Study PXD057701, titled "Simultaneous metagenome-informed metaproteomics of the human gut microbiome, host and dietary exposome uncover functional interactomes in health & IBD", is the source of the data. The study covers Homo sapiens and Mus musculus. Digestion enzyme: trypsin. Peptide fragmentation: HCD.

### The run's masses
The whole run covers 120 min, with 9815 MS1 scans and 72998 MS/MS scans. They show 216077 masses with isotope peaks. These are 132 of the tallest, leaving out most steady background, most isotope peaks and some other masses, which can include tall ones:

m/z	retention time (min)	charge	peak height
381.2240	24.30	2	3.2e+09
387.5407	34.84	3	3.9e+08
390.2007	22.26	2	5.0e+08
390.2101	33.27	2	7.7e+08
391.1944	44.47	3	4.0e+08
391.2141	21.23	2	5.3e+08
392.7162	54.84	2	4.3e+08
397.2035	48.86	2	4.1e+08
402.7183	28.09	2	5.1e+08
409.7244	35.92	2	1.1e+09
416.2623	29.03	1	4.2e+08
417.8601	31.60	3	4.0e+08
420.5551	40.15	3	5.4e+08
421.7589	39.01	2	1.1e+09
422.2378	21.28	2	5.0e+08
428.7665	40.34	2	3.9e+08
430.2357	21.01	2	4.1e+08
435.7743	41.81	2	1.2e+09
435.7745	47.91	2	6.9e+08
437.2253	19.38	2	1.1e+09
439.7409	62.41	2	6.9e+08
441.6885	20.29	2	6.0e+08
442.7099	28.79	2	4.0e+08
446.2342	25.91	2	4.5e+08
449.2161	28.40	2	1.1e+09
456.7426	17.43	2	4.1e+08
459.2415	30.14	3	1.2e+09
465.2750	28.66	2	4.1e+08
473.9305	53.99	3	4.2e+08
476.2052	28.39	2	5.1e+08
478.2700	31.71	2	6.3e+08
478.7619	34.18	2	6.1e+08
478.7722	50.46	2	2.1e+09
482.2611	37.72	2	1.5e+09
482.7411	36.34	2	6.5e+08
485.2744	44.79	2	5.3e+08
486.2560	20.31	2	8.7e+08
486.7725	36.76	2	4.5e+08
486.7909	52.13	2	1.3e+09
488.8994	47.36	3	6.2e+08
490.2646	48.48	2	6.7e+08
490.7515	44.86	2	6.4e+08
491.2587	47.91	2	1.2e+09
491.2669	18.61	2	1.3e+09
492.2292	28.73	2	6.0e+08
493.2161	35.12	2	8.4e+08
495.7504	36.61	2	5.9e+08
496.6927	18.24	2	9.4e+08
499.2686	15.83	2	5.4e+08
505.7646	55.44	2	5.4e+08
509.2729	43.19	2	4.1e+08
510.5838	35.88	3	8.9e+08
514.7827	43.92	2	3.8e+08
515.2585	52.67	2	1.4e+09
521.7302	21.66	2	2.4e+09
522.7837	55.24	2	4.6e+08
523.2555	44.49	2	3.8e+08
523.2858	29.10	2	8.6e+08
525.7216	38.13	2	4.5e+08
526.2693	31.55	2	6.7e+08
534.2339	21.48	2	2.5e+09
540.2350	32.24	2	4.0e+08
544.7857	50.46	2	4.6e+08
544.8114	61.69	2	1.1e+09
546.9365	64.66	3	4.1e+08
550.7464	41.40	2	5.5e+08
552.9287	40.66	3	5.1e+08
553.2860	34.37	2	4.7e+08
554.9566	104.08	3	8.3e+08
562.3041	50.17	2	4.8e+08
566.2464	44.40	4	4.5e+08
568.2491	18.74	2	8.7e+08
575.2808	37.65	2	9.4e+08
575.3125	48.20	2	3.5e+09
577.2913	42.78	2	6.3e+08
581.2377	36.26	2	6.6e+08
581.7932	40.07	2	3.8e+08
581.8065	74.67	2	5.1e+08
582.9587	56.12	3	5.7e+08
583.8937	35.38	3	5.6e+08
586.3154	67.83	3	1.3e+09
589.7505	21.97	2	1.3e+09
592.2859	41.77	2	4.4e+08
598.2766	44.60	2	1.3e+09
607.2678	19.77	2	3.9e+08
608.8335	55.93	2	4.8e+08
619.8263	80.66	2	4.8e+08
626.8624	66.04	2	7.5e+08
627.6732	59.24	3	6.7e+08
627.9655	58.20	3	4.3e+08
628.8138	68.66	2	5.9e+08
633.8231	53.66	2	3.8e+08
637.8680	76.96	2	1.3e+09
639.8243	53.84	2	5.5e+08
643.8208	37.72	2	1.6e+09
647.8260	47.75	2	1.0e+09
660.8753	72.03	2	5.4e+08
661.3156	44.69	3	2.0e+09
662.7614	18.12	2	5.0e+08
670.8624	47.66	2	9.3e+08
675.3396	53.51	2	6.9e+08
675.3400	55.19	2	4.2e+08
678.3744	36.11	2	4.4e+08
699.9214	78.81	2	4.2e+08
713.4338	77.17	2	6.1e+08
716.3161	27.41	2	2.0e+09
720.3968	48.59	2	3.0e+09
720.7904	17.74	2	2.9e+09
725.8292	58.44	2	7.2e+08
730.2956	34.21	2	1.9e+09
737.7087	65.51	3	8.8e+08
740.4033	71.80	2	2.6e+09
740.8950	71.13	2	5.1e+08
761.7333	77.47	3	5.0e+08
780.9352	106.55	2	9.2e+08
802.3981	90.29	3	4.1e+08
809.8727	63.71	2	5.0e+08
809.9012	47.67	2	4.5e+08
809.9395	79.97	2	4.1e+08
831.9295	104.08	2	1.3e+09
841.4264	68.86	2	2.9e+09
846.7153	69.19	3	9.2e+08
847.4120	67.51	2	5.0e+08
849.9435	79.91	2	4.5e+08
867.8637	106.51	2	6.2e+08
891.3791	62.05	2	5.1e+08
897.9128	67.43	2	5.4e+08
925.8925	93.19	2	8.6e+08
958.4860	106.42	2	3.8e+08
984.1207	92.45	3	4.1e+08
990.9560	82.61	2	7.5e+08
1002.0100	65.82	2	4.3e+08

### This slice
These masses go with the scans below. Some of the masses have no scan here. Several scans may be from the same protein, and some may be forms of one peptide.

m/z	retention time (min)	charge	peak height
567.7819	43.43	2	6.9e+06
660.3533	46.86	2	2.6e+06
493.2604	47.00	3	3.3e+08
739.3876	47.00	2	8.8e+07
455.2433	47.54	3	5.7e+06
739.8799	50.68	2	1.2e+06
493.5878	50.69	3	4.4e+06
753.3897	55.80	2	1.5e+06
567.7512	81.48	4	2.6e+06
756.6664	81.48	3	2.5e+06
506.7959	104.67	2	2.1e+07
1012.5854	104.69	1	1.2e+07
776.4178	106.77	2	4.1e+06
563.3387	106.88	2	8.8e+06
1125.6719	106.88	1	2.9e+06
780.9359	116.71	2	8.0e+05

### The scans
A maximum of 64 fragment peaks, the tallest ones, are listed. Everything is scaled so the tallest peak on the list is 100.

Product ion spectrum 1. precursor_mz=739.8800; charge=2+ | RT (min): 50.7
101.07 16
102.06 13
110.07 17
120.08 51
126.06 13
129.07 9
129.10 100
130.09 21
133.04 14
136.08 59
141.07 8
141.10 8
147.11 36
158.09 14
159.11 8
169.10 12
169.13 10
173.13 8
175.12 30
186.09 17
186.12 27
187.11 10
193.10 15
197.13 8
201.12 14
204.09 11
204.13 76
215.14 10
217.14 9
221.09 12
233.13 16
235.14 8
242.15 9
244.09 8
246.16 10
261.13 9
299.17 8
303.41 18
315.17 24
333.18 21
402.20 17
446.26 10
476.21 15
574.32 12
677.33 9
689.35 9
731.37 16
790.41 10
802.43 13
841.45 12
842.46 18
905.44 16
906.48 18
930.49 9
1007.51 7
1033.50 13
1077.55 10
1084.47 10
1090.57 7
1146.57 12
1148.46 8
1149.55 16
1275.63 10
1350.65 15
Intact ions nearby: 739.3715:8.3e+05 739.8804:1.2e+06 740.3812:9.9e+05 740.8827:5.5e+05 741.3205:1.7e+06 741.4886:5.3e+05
Labelled peaks:
147.11  y1+ +K
204.13  y2+ +G
333.18  y3+ +E
446.26  y4+ +L
574.32  y5+ +Q
689.35  y6+ +N[Deamidated]
802.43  y7+ +L
930.49  y8+ +Q
1077.55  y9+ +F
1350.65  y12+ +GTD
186.12  b2+ +KG
402.20  b4+ +TD
677.33  b6+ +FQ
790.41  b7+ +L
905.44  b8+ +N[Deamidated]
1033.50  b9+ +Q
1146.57  b10+ +L
1275.63  b11+ +E
129.10  y1-H2O+
130.09  y1-NH3+
187.11  y2-NH3+
315.17  y3-H2O+
169.10  b2-NH3+
731.37  prec-NH3++
242.15  internal QL
244.09  internal N[Deamidated]Q
101.07  immonium Q
102.06  immonium E
120.08  immonium F
What it could be:
#1 KGTDFQLN[Deamidated]QLEGK (99%)

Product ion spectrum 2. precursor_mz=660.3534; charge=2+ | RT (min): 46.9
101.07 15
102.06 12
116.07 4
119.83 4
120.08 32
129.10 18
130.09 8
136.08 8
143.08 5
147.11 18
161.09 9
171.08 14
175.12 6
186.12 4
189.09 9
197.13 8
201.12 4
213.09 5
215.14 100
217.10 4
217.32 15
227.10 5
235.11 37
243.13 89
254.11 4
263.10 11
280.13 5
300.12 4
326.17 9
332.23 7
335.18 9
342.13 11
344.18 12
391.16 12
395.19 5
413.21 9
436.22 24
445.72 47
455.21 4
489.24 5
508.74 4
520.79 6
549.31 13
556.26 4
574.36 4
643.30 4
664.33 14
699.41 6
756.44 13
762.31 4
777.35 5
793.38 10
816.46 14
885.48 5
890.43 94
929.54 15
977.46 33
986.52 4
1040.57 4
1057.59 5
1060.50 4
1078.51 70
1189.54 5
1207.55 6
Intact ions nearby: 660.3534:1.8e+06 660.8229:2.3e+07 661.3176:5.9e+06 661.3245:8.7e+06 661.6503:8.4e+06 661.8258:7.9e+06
Labelled peaks:
147.11  y1+ +K
332.23  y3+ +GK
574.36  y5+ +LE
816.46  y7+ +NQ
929.54  y8+ +L
263.10  b2+ +DF
391.16  b3+ +Q
129.10  y1-H2O+
130.09  y1-NH3+
1040.57  y9-NH3+
520.79  y9-NH3++
235.11  a2+
101.07  immonium Q
102.06  immonium E
120.08  immonium F
What it could be:
#1 DFQLNQLEGKK (90%)

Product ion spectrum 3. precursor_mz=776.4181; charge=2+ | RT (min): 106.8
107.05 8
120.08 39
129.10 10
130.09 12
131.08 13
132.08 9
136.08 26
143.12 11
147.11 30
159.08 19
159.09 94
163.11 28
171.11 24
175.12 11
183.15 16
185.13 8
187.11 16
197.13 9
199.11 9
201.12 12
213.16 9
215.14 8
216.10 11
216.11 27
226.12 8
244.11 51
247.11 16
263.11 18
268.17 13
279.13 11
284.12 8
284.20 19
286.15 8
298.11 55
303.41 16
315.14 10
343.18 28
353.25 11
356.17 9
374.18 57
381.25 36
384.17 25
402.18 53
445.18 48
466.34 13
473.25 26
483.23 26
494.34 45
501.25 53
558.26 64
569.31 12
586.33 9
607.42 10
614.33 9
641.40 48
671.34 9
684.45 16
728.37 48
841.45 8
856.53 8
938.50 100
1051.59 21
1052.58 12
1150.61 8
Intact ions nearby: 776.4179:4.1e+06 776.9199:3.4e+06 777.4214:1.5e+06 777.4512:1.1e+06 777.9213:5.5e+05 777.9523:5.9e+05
Labelled peaks:
147.11  y1+ +K
298.11  y2+ +C[Trioxidation]
445.18  y3+ +F
558.26  y4+ +L
671.34  y5+ +L
728.37  y6+ +G
841.45  y7+ +I
938.50  y8+ +P
1051.59  y9+ +I
159.08  b2+ +SA
216.10  b3+ +G
402.18  b4+ +W
501.25  b5+ +V
614.33  b6+ +I
129.10  y1-H2O+
130.09  y1-NH3+
384.17  b4-H2O+
483.23  b5-H2O+
131.08  a2+
374.18  a4+
473.25  a5+
586.33  a6+
143.12  internal IG-CO
171.11  internal IG
213.16  internal VI
216.11  internal GW-CO
244.11  internal GW
268.17  internal PIG
284.20  internal IGL
286.15  internal WV
315.14  internal AGW
343.18  internal GWV
381.25  internal IPIG
494.34  internal PIGLL
641.40  internal PIGLLF
120.08  immonium F
159.09  immonium W
What it could be:
#1 SAGWVIPIGLLFC[Trioxidation]K (90%)

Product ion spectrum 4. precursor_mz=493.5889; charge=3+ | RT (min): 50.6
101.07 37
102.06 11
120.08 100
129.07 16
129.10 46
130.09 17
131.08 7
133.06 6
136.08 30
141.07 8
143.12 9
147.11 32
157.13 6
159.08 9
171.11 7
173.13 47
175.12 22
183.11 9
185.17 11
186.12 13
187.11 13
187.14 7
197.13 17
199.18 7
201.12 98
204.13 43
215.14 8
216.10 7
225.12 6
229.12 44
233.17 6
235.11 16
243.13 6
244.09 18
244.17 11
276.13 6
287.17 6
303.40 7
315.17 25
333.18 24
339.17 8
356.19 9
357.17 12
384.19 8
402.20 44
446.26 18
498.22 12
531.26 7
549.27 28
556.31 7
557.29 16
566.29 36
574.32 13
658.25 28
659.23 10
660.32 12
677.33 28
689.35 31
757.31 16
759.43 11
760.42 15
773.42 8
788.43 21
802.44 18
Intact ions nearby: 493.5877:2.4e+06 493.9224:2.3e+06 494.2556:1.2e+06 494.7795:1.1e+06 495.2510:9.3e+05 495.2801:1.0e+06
Same neutral mass as scan 1, in a different charge state and at about the same time. Shared peaks include scan 1's b6+, y1+, y2+, y3+, y4+, y5+, y6+ and y7+.
Labelled peaks:
147.11  y1+ +K
204.13  y2+ +G
333.18  y3+ +E
446.26  y4+ +L
574.32  y5+ +Q
689.35  y6+ +N[Deamidated]
802.44  y7+ +L
186.12  b2+ +KG
287.17  b3+ +T
402.20  b4+ +D
549.27  b5+ +F
677.33  b6+ +Q
339.17  b6++
129.10  y1-H2O+
130.09  y1-NH3+
187.11  y2-NH3+
315.17  y3-H2O+
556.31  y5-H2O+
557.29  y5-NH3+
384.19  b4-H2O+
531.26  b5-H2O+
131.08  internal GT-CO
141.07  internal GT-H2O
159.08  internal GT
201.12  internal LN[Deamidated]-CO
215.14  internal LE-CO
216.10  internal N[Deamidated]Q-CO
225.12  internal LE-H2O
229.12  internal LN[Deamidated]
243.13  internal LE
244.09  internal N[Deamidated]Q
276.13  internal FQ
357.17  internal QLN[Deamidated]
101.07  immonium Q
102.06  immonium E
120.08  immonium F
What it could be:
#1 KGTDFQLN[Deamidated]QLEGK (99%)

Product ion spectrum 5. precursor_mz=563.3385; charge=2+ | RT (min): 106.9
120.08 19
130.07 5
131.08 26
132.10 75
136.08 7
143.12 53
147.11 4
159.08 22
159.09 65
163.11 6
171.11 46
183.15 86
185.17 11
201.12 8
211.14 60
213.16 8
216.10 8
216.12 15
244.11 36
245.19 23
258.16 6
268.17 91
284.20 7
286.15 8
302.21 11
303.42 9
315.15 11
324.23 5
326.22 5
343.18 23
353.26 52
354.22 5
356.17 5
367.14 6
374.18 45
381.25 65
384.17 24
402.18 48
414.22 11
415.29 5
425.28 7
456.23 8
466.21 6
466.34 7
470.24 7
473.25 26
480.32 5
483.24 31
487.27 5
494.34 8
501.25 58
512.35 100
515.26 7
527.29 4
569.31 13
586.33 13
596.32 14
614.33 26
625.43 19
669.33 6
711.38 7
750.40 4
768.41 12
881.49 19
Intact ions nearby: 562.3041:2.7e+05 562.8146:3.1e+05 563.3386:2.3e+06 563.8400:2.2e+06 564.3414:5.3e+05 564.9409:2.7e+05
Compared with scan 3, the neutral mass is about 426.16 Da lighter. Recurring here: that scan's b2+, b3+, b4+, b5+ and b6+. Moved by the same mass: scan 3's y4+ to 132.10 (y1+ here), y5+ to 245.19 (y2+ here), y6+ to 302.21 (y3+ here), y7+ to 415.29 (y4+ here), y8+ to 512.35 (y5+ here).
Labelled peaks:
132.10  y1+ +L
245.19  y2+ +L
302.21  y3+ +G
415.29  y4+ +I
512.35  y5+ +P
625.43  y6+ +I
159.08  b2+ +SA
216.10  b3+ +G
402.18  b4+ +W
501.25  b5+ +V
614.33  b6+ +I
711.38  b7+ +P
881.49  b9+ +IG
284.20  y3-H2O+
384.17  b4-H2O+
483.24  b5-H2O+
596.32  b6-H2O+
131.08  a2+
374.18  a4+
473.25  a5+
143.12  internal IG-CO
171.11  internal IG
183.15  internal IP-CO
185.17  internal VI-CO
211.14  internal IP
213.16  internal VI
244.11  internal GW
258.16  internal WV-CO
268.17  internal PIG
286.15  internal WV
315.15  internal AGW
324.23  internal IPI
343.18  internal GWV
381.25  internal IPIG
414.22  internal AGWV
159.09  immonium W
What it could be:
#1 SAGWVIPIGLL (99%)

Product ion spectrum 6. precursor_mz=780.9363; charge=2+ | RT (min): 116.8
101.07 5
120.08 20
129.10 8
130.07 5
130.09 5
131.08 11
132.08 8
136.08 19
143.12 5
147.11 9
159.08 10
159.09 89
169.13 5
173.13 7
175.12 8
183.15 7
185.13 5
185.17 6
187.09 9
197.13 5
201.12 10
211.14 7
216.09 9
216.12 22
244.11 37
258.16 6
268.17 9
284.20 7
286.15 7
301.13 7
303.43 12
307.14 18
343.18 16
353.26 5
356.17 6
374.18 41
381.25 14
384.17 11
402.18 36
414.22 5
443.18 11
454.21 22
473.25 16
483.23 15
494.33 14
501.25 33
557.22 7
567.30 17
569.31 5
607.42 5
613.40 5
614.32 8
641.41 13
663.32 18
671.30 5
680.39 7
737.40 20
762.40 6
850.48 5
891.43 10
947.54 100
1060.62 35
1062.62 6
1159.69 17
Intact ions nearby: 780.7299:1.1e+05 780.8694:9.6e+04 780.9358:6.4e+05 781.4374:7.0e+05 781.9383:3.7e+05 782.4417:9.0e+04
Relative to scan 3, this peptide measures about 9.04 Da heavier. The peaks in common include that scan's b2+, b3+, b4+, b5+, b6+ and y1+. Shifted by that mass: scan 3's y2+ to 307.14, y3+ to 454.21, y4+ to 567.30, y5+ to 680.39, y6+ to 737.40.
Labelled peaks:
147.11  y1+ +K
307.14  y2+ +C[Carbamidomethyl]
454.21  y3+ +F
567.30  y4+ +L
680.39  y5+ +L
737.40  y6+ +G
850.48  y7+ +I
947.54  y8+ +P
1060.62  y9+ +I
1159.69  y10+ +V
159.08  b2+ +SA
216.09  b3+ +G
402.18  b4+ +W
501.25  b5+ +V
614.32  b6+ +I
129.10  y1-H2O+
130.09  y1-NH3+
384.17  b4-H2O+
483.23  b5-H2O+
131.08  a2+
374.18  a4+
473.25  a5+
183.15  internal IP-CO
211.14  internal IP
244.11  internal GW
258.16  internal WV-CO
268.17  internal PIG
284.20  internal IGL
286.15  internal WV
343.18  internal GWV
381.25  internal IPIG
414.22  internal AGWV
494.33  internal PIGLL
120.08  immonium F
159.09  immonium W
What it could be:
#1 SAGWVIPIGLLFC[Carbamidomethyl]K (99%)

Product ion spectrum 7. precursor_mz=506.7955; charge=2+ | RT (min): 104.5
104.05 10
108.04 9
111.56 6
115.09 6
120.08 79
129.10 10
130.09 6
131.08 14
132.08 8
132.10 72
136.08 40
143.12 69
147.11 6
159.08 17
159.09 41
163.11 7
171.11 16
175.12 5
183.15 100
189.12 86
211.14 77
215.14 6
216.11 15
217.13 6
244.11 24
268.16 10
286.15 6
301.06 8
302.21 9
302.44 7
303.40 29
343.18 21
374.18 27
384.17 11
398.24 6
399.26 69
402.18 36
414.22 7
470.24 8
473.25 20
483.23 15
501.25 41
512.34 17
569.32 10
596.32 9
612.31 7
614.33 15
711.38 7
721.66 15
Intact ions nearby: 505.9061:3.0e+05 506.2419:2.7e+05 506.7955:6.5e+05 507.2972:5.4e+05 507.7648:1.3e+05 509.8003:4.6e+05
Against scan 5, this peptide measures about 113.09 Da lighter. Shared peaks include that scan's b2+, b4+, b5+, b6+, b7+ and y1+. Shifted by that mass: scan 5's y3+ to 189.12 (y2+ here), y4+ to 302.21 (y3+ here), y5+ to 399.26 (y4+ here), y6+ to 512.34 (y5+ here).
Labelled peaks:
132.10  y1+ +L
189.12  y2+ +G
302.21  y3+ +I
399.26  y4+ +P
512.34  y5+ +I
159.08  b2+ +SA
402.18  b4+ +GW
501.25  b5+ +V
614.33  b6+ +I
711.38  b7+ +P
171.11  y2-H2O+
384.17  b4-H2O+
483.23  b5-H2O+
596.32  b6-H2O+
131.08  a2+
374.18  a4+
473.25  a5+
183.15  internal IP-CO
211.14  internal IP
216.11  internal GW-CO
244.11  internal GW
268.16  internal PIG
286.15  internal WV
343.18  internal GWV
159.09  immonium W
What it could be:
#1 SAGWVIPIGL (99%)

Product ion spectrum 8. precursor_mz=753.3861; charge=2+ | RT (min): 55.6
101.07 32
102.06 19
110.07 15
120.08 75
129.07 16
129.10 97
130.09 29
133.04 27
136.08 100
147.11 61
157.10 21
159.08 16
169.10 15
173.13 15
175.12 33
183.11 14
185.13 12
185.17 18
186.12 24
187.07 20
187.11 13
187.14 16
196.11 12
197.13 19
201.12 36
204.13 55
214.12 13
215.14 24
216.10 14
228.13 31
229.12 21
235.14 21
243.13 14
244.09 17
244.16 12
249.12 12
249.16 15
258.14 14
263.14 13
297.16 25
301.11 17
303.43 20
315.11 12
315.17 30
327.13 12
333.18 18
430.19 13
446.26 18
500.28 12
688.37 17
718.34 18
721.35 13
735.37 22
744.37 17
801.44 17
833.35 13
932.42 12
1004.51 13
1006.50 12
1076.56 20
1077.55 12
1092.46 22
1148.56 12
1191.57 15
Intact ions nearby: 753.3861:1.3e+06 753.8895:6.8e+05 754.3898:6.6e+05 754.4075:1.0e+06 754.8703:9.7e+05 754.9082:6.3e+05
Compared with scan 1, this peptide measures about 27.01 Da heavier. Recurring here: scan 1's y1+, y2+, y3+ and y4+.
Labelled peaks:
147.11  y1+ +K
204.13  y2+ +G
333.18  y3+ +E
446.26  y4+ +L
688.37  y6+ +NQ
801.44  y7+ +L
157.10  b1+ +[Formyl]-K
214.12  b2+ +G
315.17  b3+ +T
430.19  b4+ +D
130.09  y1-NH3+
187.11  y2-NH3+
196.11  b2-H2O+
297.16  b3-H2O+
129.10  a1+
186.12  a2+
744.37  prec-H2O++
101.07  immonium Q
102.06  immonium E
120.08  immonium F
What it could be:
#1 [Formyl]-KGTDFQLNQLEGK (65%)
#2 K[Formyl]GTDFQLNQLEGK (20%)

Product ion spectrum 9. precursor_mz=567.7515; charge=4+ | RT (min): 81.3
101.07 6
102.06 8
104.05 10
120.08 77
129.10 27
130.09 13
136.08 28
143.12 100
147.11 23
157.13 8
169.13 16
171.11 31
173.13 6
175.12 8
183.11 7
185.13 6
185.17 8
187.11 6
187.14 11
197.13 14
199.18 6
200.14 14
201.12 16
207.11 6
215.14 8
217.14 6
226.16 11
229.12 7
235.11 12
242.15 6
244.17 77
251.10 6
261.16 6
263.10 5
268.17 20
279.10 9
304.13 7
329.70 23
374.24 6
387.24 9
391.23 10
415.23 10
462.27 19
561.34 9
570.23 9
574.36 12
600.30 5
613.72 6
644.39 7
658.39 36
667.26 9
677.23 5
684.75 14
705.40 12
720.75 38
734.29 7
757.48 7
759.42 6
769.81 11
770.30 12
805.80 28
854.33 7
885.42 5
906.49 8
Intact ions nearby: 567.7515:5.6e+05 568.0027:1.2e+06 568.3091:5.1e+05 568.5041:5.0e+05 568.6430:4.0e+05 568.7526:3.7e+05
Labelled peaks:
147.11  y1+ +K
244.17  y2+ +P
391.23  y3+ +F
462.27  y4+ +A
561.34  y5+ +V
658.39  y6+ +P
329.70  y6++
171.11  b2+ +AV
129.10  y1-H2O+
130.09  y1-NH3+
226.16  y2-H2O+
143.12  a2+
169.13  internal VP-CO
187.11  internal VS
197.13  internal VP
207.11  internal SF-CO
235.11  internal SF
268.17  internal PVA
415.23  internal PVAF
120.08  immonium F
What it could be:
#1 AVSSFFSGSC[Carbamidomethyl]VPC[Carbamidomethyl]ADPVAFPK with a calcium ion in place of two protons (+37.947 Da) (unlocalised) (40%)

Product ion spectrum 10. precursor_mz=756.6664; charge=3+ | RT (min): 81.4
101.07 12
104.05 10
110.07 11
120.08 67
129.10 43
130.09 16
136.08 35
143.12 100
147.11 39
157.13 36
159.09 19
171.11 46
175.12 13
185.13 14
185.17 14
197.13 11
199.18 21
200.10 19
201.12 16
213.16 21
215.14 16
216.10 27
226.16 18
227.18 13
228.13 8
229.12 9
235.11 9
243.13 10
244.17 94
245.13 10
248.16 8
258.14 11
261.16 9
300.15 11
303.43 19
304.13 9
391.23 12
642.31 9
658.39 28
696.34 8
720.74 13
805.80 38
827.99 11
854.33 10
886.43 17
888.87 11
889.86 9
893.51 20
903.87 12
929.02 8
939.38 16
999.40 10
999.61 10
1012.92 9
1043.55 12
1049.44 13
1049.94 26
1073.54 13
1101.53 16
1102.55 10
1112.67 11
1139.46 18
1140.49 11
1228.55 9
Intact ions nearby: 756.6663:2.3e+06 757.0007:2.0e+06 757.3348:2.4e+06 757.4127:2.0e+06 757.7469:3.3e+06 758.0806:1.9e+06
Labelled peaks:
147.11  y1+ +K
244.17  y2+ +P
391.23  y3+ +F
658.39  y6+ +PVA
888.87  y16++
1049.44  y19++ +SSF
171.11  b2+ +AV
258.14  b3+ +S
129.10  y1-H2O+
130.09  y1-NH3+
226.16  y2-H2O+
143.12  a2+
120.08  immonium F
1049.94  y19++ isotope
What it could be:
#1 AVSSFFSGSC[Carbamidomethyl]VPC[Carbamidomethyl]ADPVAFPK, carrying a calcium ion in place of two protons (+37.947 Da) at an undetermined site (40%)

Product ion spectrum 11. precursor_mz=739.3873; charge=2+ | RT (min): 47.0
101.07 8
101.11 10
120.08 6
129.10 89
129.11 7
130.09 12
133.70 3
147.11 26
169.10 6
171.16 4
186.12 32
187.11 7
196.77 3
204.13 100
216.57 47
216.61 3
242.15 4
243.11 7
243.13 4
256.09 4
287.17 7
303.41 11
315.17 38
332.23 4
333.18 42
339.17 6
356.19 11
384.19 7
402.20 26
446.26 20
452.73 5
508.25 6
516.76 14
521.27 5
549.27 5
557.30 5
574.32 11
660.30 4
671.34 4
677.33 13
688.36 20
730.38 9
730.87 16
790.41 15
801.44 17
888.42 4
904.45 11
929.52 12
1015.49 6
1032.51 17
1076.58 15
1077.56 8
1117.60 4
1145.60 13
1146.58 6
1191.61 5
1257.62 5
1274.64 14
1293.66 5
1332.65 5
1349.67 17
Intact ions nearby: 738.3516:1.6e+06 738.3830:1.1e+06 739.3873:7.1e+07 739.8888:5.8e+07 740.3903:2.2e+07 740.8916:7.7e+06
Against scan 4, this peptide measures about 0.98 Da lighter. Recurring here: scan 4's b5+, b6+, b6++, y1+, y2+, y3+, y4+ and y5+. Moved by the same mass: that scan's y6+ to 688.36, y7+ to 801.44.
Labelled peaks:
147.11  y1+ +K
204.13  y2+ +G
333.18  y3+ +E
446.26  y4+ +L
574.32  y5+ +Q
688.36  y6+ +N
801.44  y7+ +L
1076.58  y9+ +FQ
1191.61  y10+ +D
1349.67  y12+ +GT
186.12  b2+ +KG
287.17  b3+ +T
402.20  b4+ +D
549.27  b5+ +F
677.33  b6+ +Q
339.17  b6++
790.41  b7+ +L
904.45  b8+ +N
452.73  b8++
1032.51  b9+ +Q
516.76  b9++
1145.60  b10+ +L
1274.64  b11+ +E
129.10  y1-H2O+
130.09  y1-NH3+
187.11  y2-NH3+
315.17  y3-H2O+
557.30  y5-NH3+
671.34  y6-NH3+
1332.65  y12-NH3+
169.10  b2-NH3+
384.19  b4-H2O+
660.30  b6-NH3+
1015.49  b9-NH3+
508.25  b9-NH3++
1257.62  b11-NH3+
101.11  a1+
521.27  a5+
1117.60  a10+
730.38  prec-H2O++
730.87  prec-NH3++
242.15  internal QL
243.11  internal NQ
243.13  internal LE
356.19  internal QLN
101.07  immonium Q
120.08  immonium F
What it could be:
#1 KGTDFQLNQLEGK (99%)

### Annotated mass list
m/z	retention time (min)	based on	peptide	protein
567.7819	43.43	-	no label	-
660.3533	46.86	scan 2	DFQLNQLEGKK	Tf
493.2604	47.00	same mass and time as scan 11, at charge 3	KGTDFQLNQLEGK	Tf
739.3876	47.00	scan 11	KGTDFQLNQLEGK	Tf
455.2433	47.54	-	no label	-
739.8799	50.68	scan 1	KGTDFQLN[Deamidated]QLEGK	Tf
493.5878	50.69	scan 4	KGTDFQLN[Deamidated]QLEGK	Tf
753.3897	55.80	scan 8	[Formyl]-KGTDFQLNQLEGK (site uncertain)	Tf
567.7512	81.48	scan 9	AVSSFFSGSC[Carbamidomethyl]VPC[Carbamidomethyl]ADPVAFPK plus a calcium ion in place of two protons (+37.947 Da), site not determined (only a guess)	Tf, if the peptide is right
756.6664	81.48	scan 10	AVSSFFSGSC[Carbamidomethyl]VPC[Carbamidomethyl]ADPVAFPK plus a calcium ion in place of two protons (+37.947 Da), site not determined (only a guess)	Tf, if the peptide is right
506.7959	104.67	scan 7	SAGWVIPIGL	Tf
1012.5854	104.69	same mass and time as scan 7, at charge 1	SAGWVIPIGL	Tf
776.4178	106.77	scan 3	SAGWVIPIGLLFC[Trioxidation]K	Tf
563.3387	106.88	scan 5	SAGWVIPIGLL	Tf
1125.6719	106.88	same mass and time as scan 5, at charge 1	SAGWVIPIGLL	Tf
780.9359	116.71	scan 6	SAGWVIPIGLLFC[Carbamidomethyl]K	Tf

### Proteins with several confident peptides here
- Scans 1, 2, 3, 4, 5, 6, 7, 8 and 11: 5 peptides of Serotransferrin (Tf, Q921I1, Mus musculus). These scans cover residues 122-135 and 144-157 of its 697 residues. Scans 9 and 10 may belong here too.